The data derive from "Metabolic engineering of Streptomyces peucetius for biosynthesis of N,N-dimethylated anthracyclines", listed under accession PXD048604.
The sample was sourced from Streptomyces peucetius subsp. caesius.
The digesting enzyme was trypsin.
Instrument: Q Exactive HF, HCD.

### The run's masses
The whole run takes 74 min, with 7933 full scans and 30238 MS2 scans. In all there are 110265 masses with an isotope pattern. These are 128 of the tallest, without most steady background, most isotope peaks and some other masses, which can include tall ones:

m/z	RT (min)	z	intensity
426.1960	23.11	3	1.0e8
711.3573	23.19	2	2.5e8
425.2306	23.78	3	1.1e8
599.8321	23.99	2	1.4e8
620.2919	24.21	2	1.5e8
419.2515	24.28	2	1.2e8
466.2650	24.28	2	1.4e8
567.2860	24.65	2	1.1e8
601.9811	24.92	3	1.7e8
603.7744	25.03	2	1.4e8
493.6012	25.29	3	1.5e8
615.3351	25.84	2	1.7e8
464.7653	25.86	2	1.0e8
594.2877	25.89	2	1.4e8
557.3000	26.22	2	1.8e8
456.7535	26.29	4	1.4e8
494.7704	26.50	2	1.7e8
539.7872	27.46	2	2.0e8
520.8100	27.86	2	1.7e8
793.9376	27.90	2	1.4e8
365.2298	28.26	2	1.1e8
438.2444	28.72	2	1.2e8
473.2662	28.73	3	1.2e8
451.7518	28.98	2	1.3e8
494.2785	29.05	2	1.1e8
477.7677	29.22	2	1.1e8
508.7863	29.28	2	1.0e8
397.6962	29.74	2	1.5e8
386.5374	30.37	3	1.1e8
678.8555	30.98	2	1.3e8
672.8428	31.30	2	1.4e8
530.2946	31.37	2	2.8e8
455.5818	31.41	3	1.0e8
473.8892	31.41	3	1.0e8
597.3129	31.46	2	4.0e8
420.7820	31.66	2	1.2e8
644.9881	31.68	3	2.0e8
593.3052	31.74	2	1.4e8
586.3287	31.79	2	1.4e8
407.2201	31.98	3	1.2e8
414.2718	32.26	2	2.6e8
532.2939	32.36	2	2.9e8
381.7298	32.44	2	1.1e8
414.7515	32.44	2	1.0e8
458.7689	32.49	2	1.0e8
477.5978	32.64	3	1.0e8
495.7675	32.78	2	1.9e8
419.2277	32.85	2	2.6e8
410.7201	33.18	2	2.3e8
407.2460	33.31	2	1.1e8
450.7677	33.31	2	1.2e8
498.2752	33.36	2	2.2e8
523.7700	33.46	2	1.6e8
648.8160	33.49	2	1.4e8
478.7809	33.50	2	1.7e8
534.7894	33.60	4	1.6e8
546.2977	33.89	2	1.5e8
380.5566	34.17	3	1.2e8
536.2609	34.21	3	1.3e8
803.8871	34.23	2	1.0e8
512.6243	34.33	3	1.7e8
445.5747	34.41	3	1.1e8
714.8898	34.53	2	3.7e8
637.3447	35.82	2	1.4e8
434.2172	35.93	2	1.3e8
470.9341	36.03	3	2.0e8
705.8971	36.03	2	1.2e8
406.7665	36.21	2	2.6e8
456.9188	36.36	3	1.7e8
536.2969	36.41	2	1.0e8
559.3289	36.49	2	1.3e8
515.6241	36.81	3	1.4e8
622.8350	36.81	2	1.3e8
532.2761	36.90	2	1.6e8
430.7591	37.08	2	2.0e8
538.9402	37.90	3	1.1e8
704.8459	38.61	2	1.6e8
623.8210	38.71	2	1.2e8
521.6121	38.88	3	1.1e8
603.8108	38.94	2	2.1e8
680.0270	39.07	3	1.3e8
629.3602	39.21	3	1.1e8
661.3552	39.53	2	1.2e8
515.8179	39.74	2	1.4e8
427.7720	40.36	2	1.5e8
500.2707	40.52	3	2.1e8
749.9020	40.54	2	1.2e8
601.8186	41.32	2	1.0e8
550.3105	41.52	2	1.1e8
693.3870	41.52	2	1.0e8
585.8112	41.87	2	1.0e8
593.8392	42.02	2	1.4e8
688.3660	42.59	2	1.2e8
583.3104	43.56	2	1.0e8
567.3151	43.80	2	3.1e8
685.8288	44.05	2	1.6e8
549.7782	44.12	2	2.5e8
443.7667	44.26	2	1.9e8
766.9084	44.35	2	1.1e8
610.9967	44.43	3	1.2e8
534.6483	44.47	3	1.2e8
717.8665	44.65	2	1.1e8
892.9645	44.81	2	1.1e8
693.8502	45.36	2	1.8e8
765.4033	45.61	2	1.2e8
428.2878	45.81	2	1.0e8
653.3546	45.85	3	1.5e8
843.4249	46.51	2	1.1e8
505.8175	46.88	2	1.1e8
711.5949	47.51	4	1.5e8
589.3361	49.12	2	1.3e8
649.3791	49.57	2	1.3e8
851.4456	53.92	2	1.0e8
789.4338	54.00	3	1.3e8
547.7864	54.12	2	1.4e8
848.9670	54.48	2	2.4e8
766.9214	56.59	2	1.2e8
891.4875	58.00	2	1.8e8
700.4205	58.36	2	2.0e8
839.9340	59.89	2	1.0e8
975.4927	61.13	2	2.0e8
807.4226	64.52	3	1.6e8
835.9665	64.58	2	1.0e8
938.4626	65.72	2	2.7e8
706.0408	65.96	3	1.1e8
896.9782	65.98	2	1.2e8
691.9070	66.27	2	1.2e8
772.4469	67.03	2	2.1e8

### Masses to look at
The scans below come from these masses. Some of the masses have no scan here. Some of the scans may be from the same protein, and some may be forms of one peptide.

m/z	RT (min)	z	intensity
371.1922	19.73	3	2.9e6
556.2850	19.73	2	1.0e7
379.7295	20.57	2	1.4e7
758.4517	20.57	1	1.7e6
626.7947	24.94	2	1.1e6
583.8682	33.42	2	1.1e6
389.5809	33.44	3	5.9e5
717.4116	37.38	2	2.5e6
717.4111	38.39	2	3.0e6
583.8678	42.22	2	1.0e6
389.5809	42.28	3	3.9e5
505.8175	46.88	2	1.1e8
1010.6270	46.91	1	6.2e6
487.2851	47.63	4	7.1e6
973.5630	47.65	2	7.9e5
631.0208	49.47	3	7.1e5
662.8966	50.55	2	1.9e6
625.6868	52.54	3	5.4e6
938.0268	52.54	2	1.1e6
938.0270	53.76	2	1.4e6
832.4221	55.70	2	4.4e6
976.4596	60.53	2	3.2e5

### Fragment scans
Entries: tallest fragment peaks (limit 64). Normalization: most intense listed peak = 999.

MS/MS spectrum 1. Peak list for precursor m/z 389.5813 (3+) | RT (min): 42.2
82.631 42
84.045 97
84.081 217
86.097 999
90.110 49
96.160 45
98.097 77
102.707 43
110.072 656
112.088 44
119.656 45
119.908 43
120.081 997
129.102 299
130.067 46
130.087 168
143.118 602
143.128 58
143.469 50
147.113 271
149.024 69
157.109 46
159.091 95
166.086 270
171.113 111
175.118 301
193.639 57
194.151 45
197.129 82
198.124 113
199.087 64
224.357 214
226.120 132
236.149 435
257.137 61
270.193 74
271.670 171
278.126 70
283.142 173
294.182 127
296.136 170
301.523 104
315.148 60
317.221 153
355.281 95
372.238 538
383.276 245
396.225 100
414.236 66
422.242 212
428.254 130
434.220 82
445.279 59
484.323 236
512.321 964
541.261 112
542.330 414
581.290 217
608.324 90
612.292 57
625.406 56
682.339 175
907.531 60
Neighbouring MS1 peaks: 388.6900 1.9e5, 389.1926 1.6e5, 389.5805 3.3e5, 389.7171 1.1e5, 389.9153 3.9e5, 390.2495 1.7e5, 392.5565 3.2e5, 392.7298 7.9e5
First choice: RLLEIPQGLK
Confidence: firm, 99%
Not ruled out: none found
Annotated peaks:
82.631 42 unassigned
84.045 97 imm E-H2O
84.081 217 imm K-NH3
86.097 999 imm L/I
90.110 49 unassigned
96.160 45 unassigned
98.097 77 unassigned
102.707 43 unassigned
110.072 656 unassigned
112.088 44 imm R-NH3
119.656 45 unassigned
119.908 43 unassigned
120.081 997 unassigned
129.102 299 y1-H2O
130.067 46 unassigned
130.087 168 y1-NH3
143.118 602 unassigned
143.128 58 unassigned
143.469 50 unassigned
147.113 271 y1
149.024 69 unassigned
157.109 46 unassigned
159.091 95 unassigned
166.086 270 unassigned
171.113 111 unassigned
175.118 301 unassigned
193.639 57 unassigned
194.151 45 unassigned
197.129 82 unassigned
198.124 113 unassigned
199.087 64 unassigned
224.357 214 unassigned
226.120 132 unassigned
236.149 435 unassigned
257.137 61 unassigned
270.193 74 b2
271.670 171 y5++
278.126 70 unassigned
283.142 173 internal PQG
294.182 127 unassigned
296.136 170 unassigned
301.523 104 unassigned
315.148 60 unassigned
317.221 153 y3
355.281 95 a3
372.238 538 unassigned
383.276 245 b3
396.225 100 internal IPQG
414.236 66 unassigned
422.242 212 unassigned
428.254 130 y4-NH3
434.220 82 unassigned
445.279 59 y4
484.323 236 a4
512.321 964 b4
541.261 112 unassigned
542.330 414 y5
581.290 217 unassigned
608.324 90 unassigned
612.292 57 unassigned
625.406 56 b5
682.339 175 unassigned
907.531 60 b8

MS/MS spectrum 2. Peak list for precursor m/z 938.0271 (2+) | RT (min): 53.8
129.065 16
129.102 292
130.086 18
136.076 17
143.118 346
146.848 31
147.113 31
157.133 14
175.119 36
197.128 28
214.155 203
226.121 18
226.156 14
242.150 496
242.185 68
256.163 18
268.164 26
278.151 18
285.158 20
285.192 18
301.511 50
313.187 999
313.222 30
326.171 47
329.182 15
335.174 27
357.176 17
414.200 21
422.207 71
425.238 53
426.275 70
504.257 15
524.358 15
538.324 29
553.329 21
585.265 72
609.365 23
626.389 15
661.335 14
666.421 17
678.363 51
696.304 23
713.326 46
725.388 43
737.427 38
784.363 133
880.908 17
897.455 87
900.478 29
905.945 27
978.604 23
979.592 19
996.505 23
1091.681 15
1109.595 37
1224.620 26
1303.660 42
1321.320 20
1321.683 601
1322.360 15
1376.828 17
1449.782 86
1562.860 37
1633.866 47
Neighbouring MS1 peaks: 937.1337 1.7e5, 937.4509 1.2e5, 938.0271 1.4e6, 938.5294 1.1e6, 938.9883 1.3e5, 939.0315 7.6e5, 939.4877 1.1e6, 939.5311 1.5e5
First choice: (+57.02)-IAALKPDLVIAQYSGMK
Confidence: fair, 75%
Not ruled out: none found
Annotated peaks:
129.065 16 unassigned
129.102 292 y1-H2O
130.086 18 y1-NH3
136.076 17 imm Y
143.118 346 a1
146.848 31 unassigned
147.113 31 y1
157.133 14 unassigned
175.119 36 unassigned
197.128 28 unassigned
214.155 203 a2
226.121 18 unassigned
226.156 14 internal KP
242.150 496 b2
242.185 68 internal LK
256.163 18 internal AAL
268.164 26 unassigned
278.151 18 y2
285.158 20 unassigned
285.192 18 a3
301.511 50 unassigned
313.187 999 b3
313.222 30 internal ALK
326.171 47 internal PDL
329.182 15 unassigned
335.174 27 y3
357.176 17 unassigned
414.200 21 unassigned
422.207 71 y4
425.238 53 internal PDLV
426.275 70 b4
504.257 15 unassigned
524.358 15 unassigned
538.324 29 internal PDLVI
553.329 21 unassigned
585.265 72 y5
609.365 23 unassigned
626.389 15 unassigned
661.335 14 y12++
666.421 17 unassigned
678.363 51 unassigned
696.304 23 y6-NH3
713.326 46 y6
725.388 43 y13++
737.427 38 unassigned
784.363 133 y7
880.908 17 unassigned
897.455 87 y8
900.478 29 unassigned
905.945 27 unassigned
978.604 23 b9
979.592 19 unassigned
996.505 23 y9
1091.681 15 b10
1109.595 37 y10
1224.620 26 y11
1303.660 42 y12-H2O
1321.320 20 unassigned
1321.683 601 y12
1322.360 15 unassigned
1376.828 17 unassigned
1449.782 86 y13
1562.860 37 y14
1633.866 47 y15

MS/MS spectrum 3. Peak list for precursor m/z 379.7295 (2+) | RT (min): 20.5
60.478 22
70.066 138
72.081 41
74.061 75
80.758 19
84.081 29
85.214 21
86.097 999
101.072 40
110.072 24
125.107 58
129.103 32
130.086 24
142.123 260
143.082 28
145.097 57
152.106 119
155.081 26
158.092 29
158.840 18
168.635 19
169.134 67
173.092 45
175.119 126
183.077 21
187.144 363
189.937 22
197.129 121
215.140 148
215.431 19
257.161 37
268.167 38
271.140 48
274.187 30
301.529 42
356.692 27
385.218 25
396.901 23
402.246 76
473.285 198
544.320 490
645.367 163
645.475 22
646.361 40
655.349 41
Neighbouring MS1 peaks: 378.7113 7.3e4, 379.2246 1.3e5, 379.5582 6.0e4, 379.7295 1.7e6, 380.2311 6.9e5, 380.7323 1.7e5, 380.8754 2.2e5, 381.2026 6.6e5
First choice: LTAAQVR
Confidence: firm, 99%
Not ruled out: none found
Annotated peaks:
60.478 22 unassigned
70.066 138 unassigned
72.081 41 imm V
74.061 75 imm T
80.758 19 unassigned
84.081 29 unassigned
85.214 21 unassigned
86.097 999 imm L/I
101.072 40 imm Q
110.072 24 unassigned
125.107 58 unassigned
129.103 32 unassigned
130.086 24 unassigned
142.123 260 unassigned
143.082 28 internal AA
145.097 57 internal TA-CO
152.106 119 unassigned
155.081 26 internal TA-H2O
158.092 29 y1-NH3
158.840 18 unassigned
168.635 19 unassigned
169.134 67 unassigned
173.092 45 internal TA
175.119 126 y1
183.077 21 unassigned
187.144 363 a2
189.937 22 unassigned
197.129 121 b2-H2O
215.140 148 b2
215.431 19 unassigned
257.161 37 y2-NH3
268.167 38 b3-H2O
271.140 48 internal AAQ
274.187 30 y2
301.529 42 unassigned
356.692 27 unassigned
385.218 25 y3-NH3
396.901 23 unassigned
402.246 76 y3
473.285 198 y4
544.320 490 y5
645.367 163 y6
645.475 22 unassigned
646.361 40 unassigned
655.349 41 unassigned

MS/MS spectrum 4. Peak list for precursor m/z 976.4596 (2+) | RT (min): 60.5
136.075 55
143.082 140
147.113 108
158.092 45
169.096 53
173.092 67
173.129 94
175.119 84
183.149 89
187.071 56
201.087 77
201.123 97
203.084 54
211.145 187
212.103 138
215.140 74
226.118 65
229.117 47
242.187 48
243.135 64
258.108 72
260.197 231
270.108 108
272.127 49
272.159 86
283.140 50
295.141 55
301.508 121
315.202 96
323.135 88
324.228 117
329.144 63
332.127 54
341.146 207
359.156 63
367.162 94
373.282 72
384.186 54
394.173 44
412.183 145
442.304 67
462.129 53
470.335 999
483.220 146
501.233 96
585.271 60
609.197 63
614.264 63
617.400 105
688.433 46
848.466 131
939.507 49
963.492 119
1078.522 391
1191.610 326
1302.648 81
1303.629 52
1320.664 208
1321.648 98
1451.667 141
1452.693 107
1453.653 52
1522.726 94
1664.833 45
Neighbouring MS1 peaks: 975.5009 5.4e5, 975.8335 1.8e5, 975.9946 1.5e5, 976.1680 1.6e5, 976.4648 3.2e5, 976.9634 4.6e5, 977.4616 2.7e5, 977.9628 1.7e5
First choice: AAEGTAMELDDC(+57.02)AFPLLK
Confidence: firm, 99%
Not ruled out: none found
Annotated peaks:
136.075 55 unassigned
143.082 140 b2
147.113 108 y1
158.092 45 unassigned
169.096 53 unassigned
173.092 67 internal TA
173.129 94 unassigned
175.119 84 unassigned
183.149 89 internal PL-CO
187.071 56 internal EG
201.087 77 internal AE
201.123 97 internal LD-CO
203.084 54 internal AM
211.145 187 internal PL
212.103 138 unassigned
215.140 74 internal EL-CO
226.118 65 unassigned
229.117 47 internal LD
242.187 48 y2-H2O
243.135 64 internal EL
258.108 72 internal AEG
260.197 231 y2
270.108 108 unassigned
272.127 49 b3
272.159 86 unassigned
283.140 50 unassigned
295.141 55 unassigned
301.508 121 unassigned
315.202 96 unassigned
323.135 88 unassigned
324.228 117 internal PLL
329.144 63 b4
332.127 54 internal AME
341.146 207 unassigned
359.156 63 internal AEGT
367.162 94 unassigned
373.282 72 y3
384.186 54 unassigned
394.173 44 unassigned
412.183 145 b5-H2O
442.304 67 unassigned
462.129 53 internal DDC(+57.02)A
470.335 999 y4
483.220 146 b6-H2O
501.233 96 b6
585.271 60 unassigned
609.197 63 unassigned
614.264 63 b7-H2O
617.400 105 y5
688.433 46 y6
848.466 131 y7
939.507 49 unassigned
963.492 119 y8
1078.522 391 y9
1191.610 326 y10
1302.648 81 y11-H2O
1303.629 52 y11-NH3
1320.664 208 y11
1321.648 98 unassigned
1451.667 141 y12
1452.693 107 unassigned
1453.653 52 unassigned
1522.726 94 y13
1664.833 45 unassigned

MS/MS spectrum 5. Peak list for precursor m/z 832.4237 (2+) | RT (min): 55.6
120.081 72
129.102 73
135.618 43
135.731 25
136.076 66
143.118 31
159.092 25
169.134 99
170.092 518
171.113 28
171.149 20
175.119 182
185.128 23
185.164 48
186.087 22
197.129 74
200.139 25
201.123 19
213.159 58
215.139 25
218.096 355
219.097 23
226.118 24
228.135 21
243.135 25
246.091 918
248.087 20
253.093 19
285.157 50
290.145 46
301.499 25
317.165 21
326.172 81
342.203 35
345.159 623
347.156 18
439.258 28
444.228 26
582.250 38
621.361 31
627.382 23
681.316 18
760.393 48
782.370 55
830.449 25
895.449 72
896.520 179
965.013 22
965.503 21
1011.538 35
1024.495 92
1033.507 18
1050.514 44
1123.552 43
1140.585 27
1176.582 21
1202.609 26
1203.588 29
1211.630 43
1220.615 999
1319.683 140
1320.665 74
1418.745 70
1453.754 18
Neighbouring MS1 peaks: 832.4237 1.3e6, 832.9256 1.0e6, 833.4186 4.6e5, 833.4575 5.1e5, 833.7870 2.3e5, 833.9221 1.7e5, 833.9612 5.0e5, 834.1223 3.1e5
First choice: (+57.02)-GMVVPVEITVYEDR
Confidence: fair, 70%
Not ruled out: GM(+57.02)VVPVEITVYEDR, speculative, 5%
Annotated peaks, assuming the first:
120.081 72 unassigned
129.102 73 unassigned
135.618 43 unassigned
135.731 25 unassigned
136.076 66 imm Y
143.118 31 unassigned
159.092 25 unassigned
169.134 99 internal VP-CO
170.092 518 unassigned
171.113 28 unassigned
171.149 20 unassigned
175.119 182 y1
185.128 23 unassigned
185.164 48 unassigned
186.087 22 unassigned
197.129 74 internal VP
200.139 25 unassigned
201.123 19 internal TV
213.159 58 unassigned
215.139 25 internal IT
218.096 355 a2
219.097 23 unassigned
226.118 24 unassigned
228.135 21 unassigned
243.135 25 internal EI
246.091 918 b2
248.087 20 unassigned
253.093 19 unassigned
285.157 50 unassigned
290.145 46 y2
301.499 25 unassigned
317.165 21 a3
326.172 81 internal PVE
342.203 35 internal VEI
345.159 623 b3
347.156 18 unassigned
439.258 28 internal PVEI
444.228 26 b4
582.250 38 y4
621.361 31 unassigned
627.382 23 unassigned
681.316 18 y5
760.393 48 unassigned
782.370 55 y6
830.449 25 unassigned
895.449 72 y7
896.520 179 unassigned
965.013 22 unassigned
965.503 21 b9-H2O
1011.538 35 unassigned
1024.495 92 y8
1033.507 18 unassigned
1050.514 44 unassigned
1123.552 43 y9
1140.585 27 unassigned
1176.582 21 unassigned
1202.609 26 y10-H2O
1203.588 29 y10-NH3
1211.630 43 unassigned
1220.615 999 y10
1319.683 140 y11
1320.665 74 unassigned
1418.745 70 y12
1453.754 18 unassigned

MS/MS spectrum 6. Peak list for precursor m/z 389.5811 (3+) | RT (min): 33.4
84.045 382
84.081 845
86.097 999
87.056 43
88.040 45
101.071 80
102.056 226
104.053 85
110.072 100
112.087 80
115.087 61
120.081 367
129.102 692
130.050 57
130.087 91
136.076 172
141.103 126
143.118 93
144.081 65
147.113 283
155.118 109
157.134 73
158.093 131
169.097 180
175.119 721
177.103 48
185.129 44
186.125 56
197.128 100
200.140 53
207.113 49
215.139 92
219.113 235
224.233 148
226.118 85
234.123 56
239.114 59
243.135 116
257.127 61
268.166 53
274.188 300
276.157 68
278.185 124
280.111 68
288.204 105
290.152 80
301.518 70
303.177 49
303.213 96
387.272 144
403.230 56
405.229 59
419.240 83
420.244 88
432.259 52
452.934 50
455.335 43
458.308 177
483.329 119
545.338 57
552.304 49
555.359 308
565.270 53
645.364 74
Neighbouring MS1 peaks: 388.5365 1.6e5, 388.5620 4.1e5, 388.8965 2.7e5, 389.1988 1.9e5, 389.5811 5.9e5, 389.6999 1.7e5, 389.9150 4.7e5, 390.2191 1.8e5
First choice: KVLAAEPAVLR
Confidence: firm, 99%
Not ruled out: none found
Annotated peaks:
84.045 382 imm E-H2O
84.081 845 imm K-NH3
86.097 999 imm L/I
87.056 43 unassigned
88.040 45 unassigned
101.071 80 unassigned
102.056 226 imm E
104.053 85 unassigned
110.072 100 unassigned
112.087 80 imm R-NH3
115.087 61 unassigned
120.081 367 unassigned
129.102 692 unassigned
130.050 57 unassigned
130.087 91 unassigned
136.076 172 unassigned
141.103 126 unassigned
143.118 93 unassigned
144.081 65 unassigned
147.113 283 unassigned
155.118 109 unassigned
157.134 73 unassigned
158.093 131 y1-NH3
169.097 180 unassigned
175.119 721 y1
177.103 48 unassigned
185.129 44 unassigned
186.125 56 unassigned
197.128 100 unassigned
200.140 53 unassigned
207.113 49 unassigned
215.139 92 unassigned
219.113 235 unassigned
224.233 148 unassigned
226.118 85 unassigned
234.123 56 unassigned
239.114 59 unassigned
243.135 116 unassigned
257.127 61 unassigned
268.166 53 internal PAV
274.188 300 unassigned
276.157 68 unassigned
278.185 124 y5++
280.111 68 unassigned
288.204 105 y2
290.152 80 unassigned
301.518 70 unassigned
303.177 49 unassigned
303.213 96 unassigned
387.272 144 y3
403.230 56 unassigned
405.229 59 y8-NH3++
419.240 83 unassigned
420.244 88 unassigned
432.259 52 unassigned
452.934 50 unassigned
455.335 43 a5
458.308 177 y4
483.329 119 b5
545.338 57 unassigned
552.304 49 unassigned
555.359 308 y5
565.270 53 unassigned
645.364 74 unassigned

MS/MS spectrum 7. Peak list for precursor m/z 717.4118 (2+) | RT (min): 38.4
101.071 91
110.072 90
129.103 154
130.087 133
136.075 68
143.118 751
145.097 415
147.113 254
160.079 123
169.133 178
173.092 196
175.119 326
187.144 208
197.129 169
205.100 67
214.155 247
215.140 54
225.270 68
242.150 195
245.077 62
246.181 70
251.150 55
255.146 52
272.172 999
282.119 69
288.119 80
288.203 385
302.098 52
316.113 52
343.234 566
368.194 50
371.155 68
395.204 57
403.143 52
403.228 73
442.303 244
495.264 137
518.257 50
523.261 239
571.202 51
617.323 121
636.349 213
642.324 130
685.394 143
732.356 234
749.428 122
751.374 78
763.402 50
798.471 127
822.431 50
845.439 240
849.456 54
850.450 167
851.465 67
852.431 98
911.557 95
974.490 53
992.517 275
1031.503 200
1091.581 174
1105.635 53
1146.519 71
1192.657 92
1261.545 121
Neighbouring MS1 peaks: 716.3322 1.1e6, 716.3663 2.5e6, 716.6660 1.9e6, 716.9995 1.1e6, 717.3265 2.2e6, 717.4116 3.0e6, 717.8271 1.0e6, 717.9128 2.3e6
First choice: (+57.02)-IASGHLLGADVPVK
Confidence: fair, 70%
Not ruled out: none found
Annotated peaks:
101.071 91 unassigned
110.072 90 imm H
129.103 154 y1-H2O
130.087 133 y1-NH3
136.075 68 unassigned
143.118 751 a1
145.097 415 unassigned
147.113 254 y1
160.079 123 unassigned
169.133 178 internal VP-CO
173.092 196 unassigned
175.119 326 unassigned
187.144 208 unassigned
197.129 169 internal VP
205.100 67 unassigned
214.155 247 a2
215.140 54 unassigned
225.270 68 unassigned
242.150 195 b2
245.077 62 unassigned
246.181 70 y2
251.150 55 internal HL
255.146 52 unassigned
272.172 999 unassigned
282.119 69 internal SGH
288.119 80 unassigned
288.203 385 unassigned
302.098 52 unassigned
316.113 52 unassigned
343.234 566 y3
368.194 50 b4-H2O
371.155 68 unassigned
395.204 57 internal SGHL
403.143 52 unassigned
403.228 73 unassigned
442.303 244 y4
495.264 137 a5
518.257 50 unassigned
523.261 239 b5
571.202 51 unassigned
617.323 121 unassigned
636.349 213 b6
642.324 130 unassigned
685.394 143 y7
732.356 234 unassigned
749.428 122 b7
751.374 78 unassigned
763.402 50 unassigned
798.471 127 y8
822.431 50 unassigned
845.439 240 unassigned
849.456 54 unassigned
850.450 167 unassigned
851.465 67 unassigned
852.431 98 unassigned
911.557 95 y9
974.490 53 unassigned
992.517 275 b10
1031.503 200 unassigned
1091.581 174 b11
1105.635 53 y11
1146.519 71 unassigned
1192.657 92 y12
1261.545 121 unassigned

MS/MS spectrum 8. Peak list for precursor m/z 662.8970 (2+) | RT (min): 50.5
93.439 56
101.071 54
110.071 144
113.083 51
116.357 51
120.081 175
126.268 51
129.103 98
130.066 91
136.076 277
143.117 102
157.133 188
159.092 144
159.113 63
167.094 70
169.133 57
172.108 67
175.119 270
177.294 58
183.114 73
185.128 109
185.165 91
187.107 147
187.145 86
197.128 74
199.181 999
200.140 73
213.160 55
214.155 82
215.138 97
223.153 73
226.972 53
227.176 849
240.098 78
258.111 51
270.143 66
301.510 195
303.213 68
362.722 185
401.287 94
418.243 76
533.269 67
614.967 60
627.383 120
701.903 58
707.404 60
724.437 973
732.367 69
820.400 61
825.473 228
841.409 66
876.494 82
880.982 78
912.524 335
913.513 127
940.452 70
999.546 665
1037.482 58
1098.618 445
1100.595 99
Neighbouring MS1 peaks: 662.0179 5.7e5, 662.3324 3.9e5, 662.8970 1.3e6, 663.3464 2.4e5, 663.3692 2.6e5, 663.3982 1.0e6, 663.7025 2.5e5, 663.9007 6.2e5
First choice: LLVSSTPPELLR
Confidence: firm, 99%
Not ruled out: none found
Annotated peaks:
93.439 56 unassigned
101.071 54 unassigned
110.071 144 unassigned
113.083 51 unassigned
116.357 51 unassigned
120.081 175 unassigned
126.268 51 unassigned
129.103 98 unassigned
130.066 91 unassigned
136.076 277 unassigned
143.117 102 unassigned
157.133 188 unassigned
159.092 144 unassigned
159.113 63 internal VS-CO
167.094 70 unassigned
169.133 57 unassigned
172.108 67 unassigned
175.119 270 y1
177.294 58 unassigned
183.114 73 unassigned
185.128 109 unassigned
185.165 91 internal LV-CO
187.107 147 internal VS
187.145 86 unassigned
197.128 74 unassigned
199.181 999 a2
200.140 73 unassigned
213.160 55 internal LV
214.155 82 unassigned
215.138 97 unassigned
223.153 73 unassigned
226.972 53 unassigned
227.176 849 b2
240.098 78 unassigned
258.111 51 unassigned
270.143 66 unassigned
301.510 195 unassigned
303.213 68 unassigned
362.722 185 y6++
401.287 94 y3
418.243 76 unassigned
533.269 67 unassigned
614.967 60 unassigned
627.383 120 y5
701.903 58 unassigned
707.404 60 y6-NH3
724.437 973 y6
732.367 69 unassigned
820.400 61 unassigned
825.473 228 unassigned
841.409 66 unassigned
876.494 82 unassigned
880.982 78 unassigned
912.524 335 y8
913.513 127 unassigned
940.452 70 unassigned
999.546 665 y9
1037.482 58 unassigned
1098.618 445 y10
1100.595 99 unassigned

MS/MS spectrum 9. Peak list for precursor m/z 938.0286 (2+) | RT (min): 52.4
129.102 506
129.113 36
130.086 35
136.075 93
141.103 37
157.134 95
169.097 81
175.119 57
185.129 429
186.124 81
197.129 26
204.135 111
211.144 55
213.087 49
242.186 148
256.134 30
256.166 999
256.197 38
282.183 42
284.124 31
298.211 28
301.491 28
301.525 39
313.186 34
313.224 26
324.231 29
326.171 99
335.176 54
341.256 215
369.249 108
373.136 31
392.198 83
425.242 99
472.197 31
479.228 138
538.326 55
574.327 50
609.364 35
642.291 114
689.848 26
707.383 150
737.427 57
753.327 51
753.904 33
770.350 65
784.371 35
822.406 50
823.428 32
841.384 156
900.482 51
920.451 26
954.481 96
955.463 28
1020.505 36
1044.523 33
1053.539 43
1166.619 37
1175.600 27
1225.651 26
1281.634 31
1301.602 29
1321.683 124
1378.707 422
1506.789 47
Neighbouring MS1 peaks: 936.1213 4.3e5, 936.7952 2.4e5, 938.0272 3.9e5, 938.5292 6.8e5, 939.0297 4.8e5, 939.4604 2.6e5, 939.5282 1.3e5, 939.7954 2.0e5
First choice: IAALKPDLVIAQYSGMK(+57.02)
Confidence: tentative, 45%
Not ruled out: IAALKPDLVIAQYSGM(+57.02)K, speculative, 30%
Annotated peaks, assuming the first:
129.102 506 unassigned
129.113 36 unassigned
130.086 35 unassigned
136.075 93 imm Y
141.103 37 unassigned
157.134 95 a2
169.097 81 unassigned
175.119 57 unassigned
185.129 429 b2
186.124 81 y1-H2O
197.129 26 unassigned
204.135 111 y1
211.144 55 unassigned
213.087 49 internal PD
242.186 148 internal LK
256.134 30 unassigned
256.166 999 b3
256.197 38 unassigned
282.183 42 unassigned
284.124 31 unassigned
298.211 28 unassigned
301.491 28 unassigned
301.525 39 unassigned
313.186 34 internal IAQ
313.224 26 internal ALK
324.231 29 unassigned
326.171 99 internal PDL
335.176 54 y2
341.256 215 a4
369.249 108 b4
373.136 31 unassigned
392.198 83 y3
425.242 99 internal PDLV
472.197 31 unassigned
479.228 138 y4
538.326 55 internal PDLVI
574.327 50 unassigned
609.364 35 internal PDLVIA
642.291 114 y5
689.848 26 y12++
707.383 150 unassigned
737.427 57 unassigned
753.327 51 y6-NH3
753.904 33 y13++
770.350 65 y6
784.371 35 unassigned
822.406 50 unassigned
823.428 32 unassigned
841.384 156 y7
900.482 51 unassigned
920.451 26 unassigned
954.481 96 y8
955.463 28 unassigned
1020.505 36 unassigned
1044.523 33 unassigned
1053.539 43 y9
1166.619 37 y10
1175.600 27 unassigned
1225.651 26 unassigned
1281.634 31 y11
1301.602 29 unassigned
1321.683 124 unassigned
1378.707 422 y12
1506.789 47 y13

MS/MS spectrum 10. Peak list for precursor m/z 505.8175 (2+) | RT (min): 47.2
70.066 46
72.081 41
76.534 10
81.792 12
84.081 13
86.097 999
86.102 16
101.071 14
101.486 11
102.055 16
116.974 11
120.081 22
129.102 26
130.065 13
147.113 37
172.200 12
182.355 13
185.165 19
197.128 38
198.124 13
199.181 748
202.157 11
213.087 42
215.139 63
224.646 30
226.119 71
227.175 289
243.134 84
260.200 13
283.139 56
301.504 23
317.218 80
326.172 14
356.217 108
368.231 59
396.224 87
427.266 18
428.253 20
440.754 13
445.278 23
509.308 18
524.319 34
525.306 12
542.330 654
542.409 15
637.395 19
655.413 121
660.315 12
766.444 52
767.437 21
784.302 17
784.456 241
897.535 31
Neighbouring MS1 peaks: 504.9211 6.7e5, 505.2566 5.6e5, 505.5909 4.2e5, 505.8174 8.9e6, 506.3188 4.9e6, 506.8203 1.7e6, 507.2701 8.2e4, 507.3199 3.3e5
Against scan 1, this peptide measures about 156.10 Da lighter. Shared peaks include scan 1's y1, y3, y4 and y5. Moved by the same mass: scan 1's b3 to 227.175 (b2 here), b4 to 356.217 (b3 here).
First choice: LLEIPQGLK
Confidence: firm, 99%
Not ruled out: none found
Annotated peaks:
70.066 46 imm P
72.081 41 unassigned
76.534 10 unassigned
81.792 12 unassigned
84.081 13 imm K-NH3
86.097 999 imm L/I
86.102 16 unassigned
101.071 14 imm Q
101.486 11 unassigned
102.055 16 imm E
116.974 11 unassigned
120.081 22 unassigned
129.102 26 y1-H2O
130.065 13 unassigned
147.113 37 y1
172.200 12 unassigned
182.355 13 unassigned
185.165 19 unassigned
197.128 38 unassigned
198.124 13 internal PQ-CO
199.181 748 a2
202.157 11 unassigned
213.087 42 unassigned
215.139 63 internal LE-CO
224.646 30 unassigned
226.119 71 internal PQ
227.175 289 b2
243.134 84 internal LE
260.200 13 y2
283.139 56 internal PQG
301.504 23 unassigned
317.218 80 y3
326.172 14 unassigned
356.217 108 b3
368.231 59 unassigned
396.224 87 internal IPQG
427.266 18 y4-H2O
428.253 20 y4-NH3
440.754 13 unassigned
445.278 23 y4
509.308 18 unassigned
524.319 34 unassigned
525.306 12 y5-NH3
542.330 654 y5
542.409 15 unassigned
637.395 19 unassigned
655.413 121 y6
660.315 12 unassigned
766.444 52 y7-H2O
767.437 21 unassigned
784.302 17 unassigned
784.456 241 y7
897.535 31 y8

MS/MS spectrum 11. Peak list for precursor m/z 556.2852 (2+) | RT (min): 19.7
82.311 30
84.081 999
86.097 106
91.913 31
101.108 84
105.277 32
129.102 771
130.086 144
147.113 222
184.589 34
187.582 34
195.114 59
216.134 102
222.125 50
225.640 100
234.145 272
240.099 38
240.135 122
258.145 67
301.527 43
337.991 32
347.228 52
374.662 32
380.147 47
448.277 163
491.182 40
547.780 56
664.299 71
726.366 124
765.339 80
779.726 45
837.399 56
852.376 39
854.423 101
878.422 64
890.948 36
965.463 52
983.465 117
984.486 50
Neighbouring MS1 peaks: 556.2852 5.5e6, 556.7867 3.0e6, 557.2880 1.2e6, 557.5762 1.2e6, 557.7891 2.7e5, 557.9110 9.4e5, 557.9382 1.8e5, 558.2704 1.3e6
First choice: KEQYDTLSK
Confidence: firm, 99%
Not ruled out: none found
Annotated peaks:
82.311 30 unassigned
84.081 999 imm K-NH3
86.097 106 imm L/I
91.913 31 unassigned
101.108 84 a1
105.277 32 unassigned
129.102 771 y1-H2O
130.086 144 y1-NH3
147.113 222 y1
184.589 34 unassigned
187.582 34 unassigned
195.114 59 unassigned
216.134 102 y2-H2O
222.125 50 unassigned
225.640 100 unassigned
234.145 272 y2
240.099 38 unassigned
240.135 122 b2-H2O
258.145 67 b2
301.527 43 unassigned
337.991 32 unassigned
347.228 52 y3
374.662 32 b6-NH3++
380.147 47 internal YDT
448.277 163 y4
491.182 40 unassigned
547.780 56 unassigned
664.299 71 b5
726.366 124 y6
765.339 80 b6
779.726 45 unassigned
837.399 56 y7-NH3
852.376 39 unassigned
854.423 101 y7
878.422 64 b7
890.948 36 unassigned
965.463 52 b8
983.465 117 y8
984.486 50 unassigned

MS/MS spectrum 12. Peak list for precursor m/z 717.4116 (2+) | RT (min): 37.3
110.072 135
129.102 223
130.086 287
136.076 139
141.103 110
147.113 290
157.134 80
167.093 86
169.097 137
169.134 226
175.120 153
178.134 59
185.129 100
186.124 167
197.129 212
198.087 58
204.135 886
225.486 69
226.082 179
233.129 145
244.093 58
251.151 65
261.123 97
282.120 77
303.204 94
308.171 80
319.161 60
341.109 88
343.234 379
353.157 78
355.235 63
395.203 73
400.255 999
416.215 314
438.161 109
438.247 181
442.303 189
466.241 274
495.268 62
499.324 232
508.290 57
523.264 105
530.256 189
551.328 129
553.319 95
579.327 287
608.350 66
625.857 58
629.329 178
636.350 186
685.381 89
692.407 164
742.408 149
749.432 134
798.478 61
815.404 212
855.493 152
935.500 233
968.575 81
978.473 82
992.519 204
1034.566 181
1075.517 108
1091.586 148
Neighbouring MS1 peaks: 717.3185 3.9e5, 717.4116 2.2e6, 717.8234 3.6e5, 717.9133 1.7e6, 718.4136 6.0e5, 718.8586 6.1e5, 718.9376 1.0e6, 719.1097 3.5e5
First choice: IASGHLLGAD(+57.02)VPVK
Confidence: tentative, 40%
Not ruled out: IASGHLLGADVPVK(+57.02), speculative, 25%
Annotated peaks, assuming the first:
110.072 135 imm H
129.102 223 y1-H2O
130.086 287 y1-NH3
136.076 139 unassigned
141.103 110 unassigned
147.113 290 y1
157.134 80 a2
167.093 86 unassigned
169.097 137 unassigned
169.134 226 unassigned
175.120 153 unassigned
178.134 59 unassigned
185.129 100 b2
186.124 167 unassigned
197.129 212 unassigned
198.087 58 unassigned
204.135 886 unassigned
225.486 69 unassigned
226.082 179 unassigned
233.129 145 unassigned
244.093 58 unassigned
251.151 65 unassigned
261.123 97 unassigned
282.120 77 internal SGH
303.204 94 unassigned
308.171 80 internal GHL
319.161 60 unassigned
341.109 88 unassigned
343.234 379 y3
353.157 78 internal ASGH
355.235 63 internal LLGA
395.203 73 internal SGHL
400.255 999 unassigned
416.215 314 unassigned
438.161 109 unassigned
438.247 181 a5
442.303 189 y4
466.241 274 b5
495.268 62 unassigned
499.324 232 unassigned
508.290 57 unassigned
523.264 105 unassigned
530.256 189 unassigned
551.328 129 a6
553.319 95 y10++
579.327 287 b6
608.350 66 unassigned
625.857 58 unassigned
629.329 178 unassigned
636.350 186 unassigned
685.381 89 y6
692.407 164 b7
742.408 149 y7
749.432 134 b8
798.478 61 unassigned
815.404 212 unassigned
855.493 152 y8
935.500 233 unassigned
968.575 81 y9
978.473 82 unassigned
992.519 204 b10
1034.566 181 unassigned
1075.517 108 unassigned
1091.586 148 b11

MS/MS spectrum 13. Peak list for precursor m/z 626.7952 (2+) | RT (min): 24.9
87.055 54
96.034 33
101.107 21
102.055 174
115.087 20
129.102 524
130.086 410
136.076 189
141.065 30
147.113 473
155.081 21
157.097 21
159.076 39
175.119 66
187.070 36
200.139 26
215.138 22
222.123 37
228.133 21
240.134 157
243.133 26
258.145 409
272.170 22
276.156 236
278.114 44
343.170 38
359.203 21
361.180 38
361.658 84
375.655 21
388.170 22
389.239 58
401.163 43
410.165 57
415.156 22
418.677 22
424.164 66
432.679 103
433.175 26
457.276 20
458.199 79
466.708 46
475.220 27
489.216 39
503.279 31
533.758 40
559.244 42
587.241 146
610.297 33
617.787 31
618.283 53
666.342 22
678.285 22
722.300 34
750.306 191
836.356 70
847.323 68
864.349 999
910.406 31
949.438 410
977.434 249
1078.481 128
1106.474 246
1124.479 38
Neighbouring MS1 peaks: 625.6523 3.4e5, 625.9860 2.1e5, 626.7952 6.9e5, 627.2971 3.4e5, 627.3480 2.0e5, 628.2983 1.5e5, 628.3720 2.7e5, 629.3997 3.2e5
First choice: GERDEYNIEK
Confidence: firm, 99%
Not ruled out: none found
Annotated peaks:
87.055 54 imm N
96.034 33 unassigned
101.107 21 imm K
102.055 174 imm E
115.087 20 unassigned
129.102 524 y1-H2O
130.086 410 y1-NH3
136.076 189 imm Y
141.065 30 unassigned
147.113 473 y1
155.081 21 unassigned
157.097 21 unassigned
159.076 39 a2
175.119 66 unassigned
187.070 36 b2
200.139 26 internal NI-CO
215.138 22 internal IE-CO
222.123 37 unassigned
228.133 21 internal NI
240.134 157 unassigned
243.133 26 internal IE
258.145 409 y2-H2O
272.170 22 unassigned
276.156 236 y2
278.114 44 internal YN
343.170 38 b3
359.203 21 unassigned
361.180 38 unassigned
361.658 84 unassigned
375.655 21 b6++
388.170 22 unassigned
389.239 58 y3
401.163 43 unassigned
410.165 57 unassigned
415.156 22 unassigned
418.677 22 unassigned
424.164 66 b7-NH3++
432.679 103 b7++
433.175 26 unassigned
457.276 20 unassigned
458.199 79 b4
466.708 46 unassigned
475.220 27 unassigned
489.216 39 b8++
503.279 31 y4
533.758 40 y8++
559.244 42 a5
587.241 146 b5
610.297 33 unassigned
617.787 31 precursor-H2O++
618.283 53 precursor-NH3++
666.342 22 y5
678.285 22 unassigned
722.300 34 unassigned
750.306 191 b6
836.356 70 a7
847.323 68 b7-NH3
864.349 999 b7
910.406 31 y7
949.438 410 a8
977.434 249 b8
1078.481 128 a9
1106.474 246 b9
1124.479 38 unassigned

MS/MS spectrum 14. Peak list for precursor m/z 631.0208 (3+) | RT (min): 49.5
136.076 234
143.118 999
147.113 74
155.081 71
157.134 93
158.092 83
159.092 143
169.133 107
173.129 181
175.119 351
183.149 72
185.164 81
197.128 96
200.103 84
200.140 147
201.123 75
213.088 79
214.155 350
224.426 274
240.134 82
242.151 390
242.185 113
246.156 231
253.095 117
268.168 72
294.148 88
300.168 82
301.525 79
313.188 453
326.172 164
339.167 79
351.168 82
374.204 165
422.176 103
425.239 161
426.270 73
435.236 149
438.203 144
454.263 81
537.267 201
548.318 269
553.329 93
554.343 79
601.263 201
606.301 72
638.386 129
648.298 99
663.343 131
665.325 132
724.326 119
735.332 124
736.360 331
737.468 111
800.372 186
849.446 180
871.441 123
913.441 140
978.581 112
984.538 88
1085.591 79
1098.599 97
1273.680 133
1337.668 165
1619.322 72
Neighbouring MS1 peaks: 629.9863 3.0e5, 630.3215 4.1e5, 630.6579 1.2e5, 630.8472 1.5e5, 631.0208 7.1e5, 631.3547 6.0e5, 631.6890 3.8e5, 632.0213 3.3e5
First choice: (+57.02)-IAALKPDLVIAQYSGM(+15.99)K
Confidence: fair, 75%
Not ruled out: none found
Annotated peaks:
136.076 234 imm Y
143.118 999 a1
147.113 74 y1
155.081 71 unassigned
157.134 93 unassigned
158.092 83 unassigned
159.092 143 unassigned
169.133 107 unassigned
173.129 181 unassigned
175.119 351 unassigned
183.149 72 unassigned
185.164 81 unassigned
197.128 96 unassigned
200.103 84 unassigned
200.140 147 unassigned
201.123 75 unassigned
213.088 79 unassigned
214.155 350 a2
224.426 274 unassigned
240.134 82 unassigned
242.151 390 b2
242.185 113 unassigned
246.156 231 unassigned
253.095 117 unassigned
268.168 72 unassigned
294.148 88 y2
300.168 82 unassigned
301.525 79 unassigned
313.188 453 b3
326.172 164 internal PDL
339.167 79 unassigned
351.168 82 y3
374.204 165 y4-CH4SO
422.176 103 unassigned
425.239 161 internal PDLV
426.270 73 b4
435.236 149 unassigned
438.203 144 y4
454.263 81 internal LKPD
537.267 201 y5-CH4SO
548.318 269 unassigned
553.329 93 unassigned
554.343 79 unassigned
601.263 201 y5
606.301 72 unassigned
638.386 129 unassigned
648.298 99 unassigned
663.343 131 unassigned
665.325 132 y6-CH4SO
724.326 119 unassigned
735.332 124 unassigned
736.360 331 y7-CH4SO
737.468 111 unassigned
800.372 186 y7
849.446 180 y8-CH4SO
871.441 123 unassigned
913.441 140 y8
978.581 112 b9
984.538 88 unassigned
1085.591 79 unassigned
1098.599 97 unassigned
1273.680 133 y12-CH4SO
1337.668 165 y12
1619.322 72 unassigned

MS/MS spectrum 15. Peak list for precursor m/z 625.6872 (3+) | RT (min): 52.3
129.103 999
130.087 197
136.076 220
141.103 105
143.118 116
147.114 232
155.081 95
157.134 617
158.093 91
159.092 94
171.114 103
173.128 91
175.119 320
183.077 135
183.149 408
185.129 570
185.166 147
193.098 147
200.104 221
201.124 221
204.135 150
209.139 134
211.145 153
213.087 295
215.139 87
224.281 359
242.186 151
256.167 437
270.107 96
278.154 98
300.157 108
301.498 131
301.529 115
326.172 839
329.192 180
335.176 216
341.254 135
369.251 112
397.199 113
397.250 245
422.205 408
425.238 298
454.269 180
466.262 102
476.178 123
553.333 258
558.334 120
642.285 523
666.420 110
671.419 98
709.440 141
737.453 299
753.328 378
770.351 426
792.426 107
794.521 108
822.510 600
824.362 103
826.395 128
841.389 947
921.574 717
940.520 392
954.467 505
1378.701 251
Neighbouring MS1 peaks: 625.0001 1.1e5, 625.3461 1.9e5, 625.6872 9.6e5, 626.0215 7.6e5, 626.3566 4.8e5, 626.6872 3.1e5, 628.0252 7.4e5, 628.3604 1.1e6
First choice: unknown

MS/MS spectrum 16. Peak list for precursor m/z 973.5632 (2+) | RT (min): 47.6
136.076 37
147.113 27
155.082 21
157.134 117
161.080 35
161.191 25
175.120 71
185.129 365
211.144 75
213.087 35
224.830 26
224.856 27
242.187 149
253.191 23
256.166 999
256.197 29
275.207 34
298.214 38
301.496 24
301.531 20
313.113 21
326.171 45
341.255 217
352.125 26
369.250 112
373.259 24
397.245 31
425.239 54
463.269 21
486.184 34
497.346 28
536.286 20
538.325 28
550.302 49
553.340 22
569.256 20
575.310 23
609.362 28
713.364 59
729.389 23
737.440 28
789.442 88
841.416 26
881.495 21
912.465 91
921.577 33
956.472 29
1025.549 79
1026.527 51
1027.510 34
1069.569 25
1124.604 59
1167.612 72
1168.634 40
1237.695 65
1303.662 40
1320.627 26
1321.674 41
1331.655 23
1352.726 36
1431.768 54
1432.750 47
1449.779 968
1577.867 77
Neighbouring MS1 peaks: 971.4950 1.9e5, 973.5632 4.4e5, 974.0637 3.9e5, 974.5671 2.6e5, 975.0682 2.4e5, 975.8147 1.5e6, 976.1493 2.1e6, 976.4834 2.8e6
First choice: IAALKPDLVIAQYSGMKK
Confidence: firm, 99%
Not ruled out: none found
Annotated peaks:
136.076 37 imm Y
147.113 27 y1
155.082 21 unassigned
157.134 117 a2
161.080 35 unassigned
161.191 25 unassigned
175.120 71 unassigned
185.129 365 b2
211.144 75 unassigned
213.087 35 internal PD
224.830 26 unassigned
224.856 27 unassigned
242.187 149 internal LK
253.191 23 unassigned
256.166 999 b3
256.197 29 unassigned
275.207 34 y2
298.214 38 unassigned
301.496 24 unassigned
301.531 20 unassigned
313.113 21 unassigned
326.171 45 internal PDL
341.255 217 a4
352.125 26 unassigned
369.250 112 b4
373.259 24 unassigned
397.245 31 unassigned
425.239 54 internal PDLV
463.269 21 y4
486.184 34 unassigned
497.346 28 b5
536.286 20 unassigned
538.325 28 internal PDLVI
550.302 49 y5
553.340 22 unassigned
569.256 20 unassigned
575.310 23 unassigned
609.362 28 internal PDLVIA
713.364 59 y6
729.389 23 unassigned
737.440 28 unassigned
789.442 88 y14++
841.416 26 y7
881.495 21 y16++
912.465 91 y8
921.577 33 b9
956.472 29 unassigned
1025.549 79 y9
1026.527 51 unassigned
1027.510 34 unassigned
1069.569 25 unassigned
1124.604 59 y10
1167.612 72 unassigned
1168.634 40 unassigned
1237.695 65 y11
1303.662 40 unassigned
1320.627 26 unassigned
1321.674 41 unassigned
1331.655 23 unassigned
1352.726 36 y12
1431.768 54 y13-H2O
1432.750 47 y13-NH3
1449.779 968 y13
1577.867 77 y14

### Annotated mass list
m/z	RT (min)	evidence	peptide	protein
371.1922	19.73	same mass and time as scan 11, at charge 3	KEQYDTLSK	Iron-siderophore ABC transporter substrate-binding protein (A0ABY6IEI3)
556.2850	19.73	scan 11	KEQYDTLSK	Iron-siderophore ABC transporter substrate-binding protein (A0ABY6IEI3)
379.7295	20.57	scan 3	LTAAQVR	rplK
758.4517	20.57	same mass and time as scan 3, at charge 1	LTAAQVR	rplK
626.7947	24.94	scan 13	GERDEYNIEK	Iron-siderophore ABC transporter substrate-binding protein (A0ABY6IEI3)
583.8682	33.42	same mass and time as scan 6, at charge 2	KVLAAEPAVLR	-
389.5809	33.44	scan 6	KVLAAEPAVLR	-
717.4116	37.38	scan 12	IASGHLLGAD(+57.02)VPVK (only a guess)	mdh, if the peptide is right
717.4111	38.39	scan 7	(+57.02)-IASGHLLGADVPVK (uncertain)	mdh, if the peptide is right
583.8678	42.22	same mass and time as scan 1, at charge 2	RLLEIPQGLK	mdh
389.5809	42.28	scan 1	RLLEIPQGLK	mdh
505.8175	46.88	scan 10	LLEIPQGLK	mdh
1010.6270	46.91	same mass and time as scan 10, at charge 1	LLEIPQGLK	mdh
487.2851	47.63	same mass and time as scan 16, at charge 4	IAALKPDLVIAQYSGMKK	Iron-siderophore ABC transporter substrate-binding protein (A0ABY6IEI3)
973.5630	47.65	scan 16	IAALKPDLVIAQYSGMKK	Iron-siderophore ABC transporter substrate-binding protein (A0ABY6IEI3)
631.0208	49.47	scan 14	(+57.02)-IAALKPDLVIAQYSGM(+15.99)K (uncertain)	Iron-siderophore ABC transporter substrate-binding protein (A0ABY6IEI3), if the peptide is right
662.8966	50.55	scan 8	LLVSSTPPELLR	Redoxin domain-containing protein (A0ABY6I928)
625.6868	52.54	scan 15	unknown	-
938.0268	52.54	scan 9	IAALKPDLVIAQYSGMK(+57.02) (only a guess)	Iron-siderophore ABC transporter substrate-binding protein (A0ABY6IEI3), if the peptide is right
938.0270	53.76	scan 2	(+57.02)-IAALKPDLVIAQYSGMK (uncertain)	Iron-siderophore ABC transporter substrate-binding protein (A0ABY6IEI3), if the peptide is right
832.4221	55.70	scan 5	(+57.02)-GMVVPVEITVYEDR (uncertain)	rplK, if the peptide is right
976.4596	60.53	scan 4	AAEGTAMELDDC(+57.02)AFPLLK	mdh

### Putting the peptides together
- Scans 1, 4 and 10: 3 peptides of Malate dehydrogenase (mdh, A0ABY6IAB7). These scans cover residues 40-67 of its 329 residues. Scans 7 and 12 may belong here too.
- Scans 11, 13 and 16: 3 peptides of Iron-siderophore ABC transporter substrate-binding protein (OGH68_30810, A0ABY6IEI3). These scans cover residues 123-158 of its 347 residues. Scans 2, 9 and 14 may belong here too.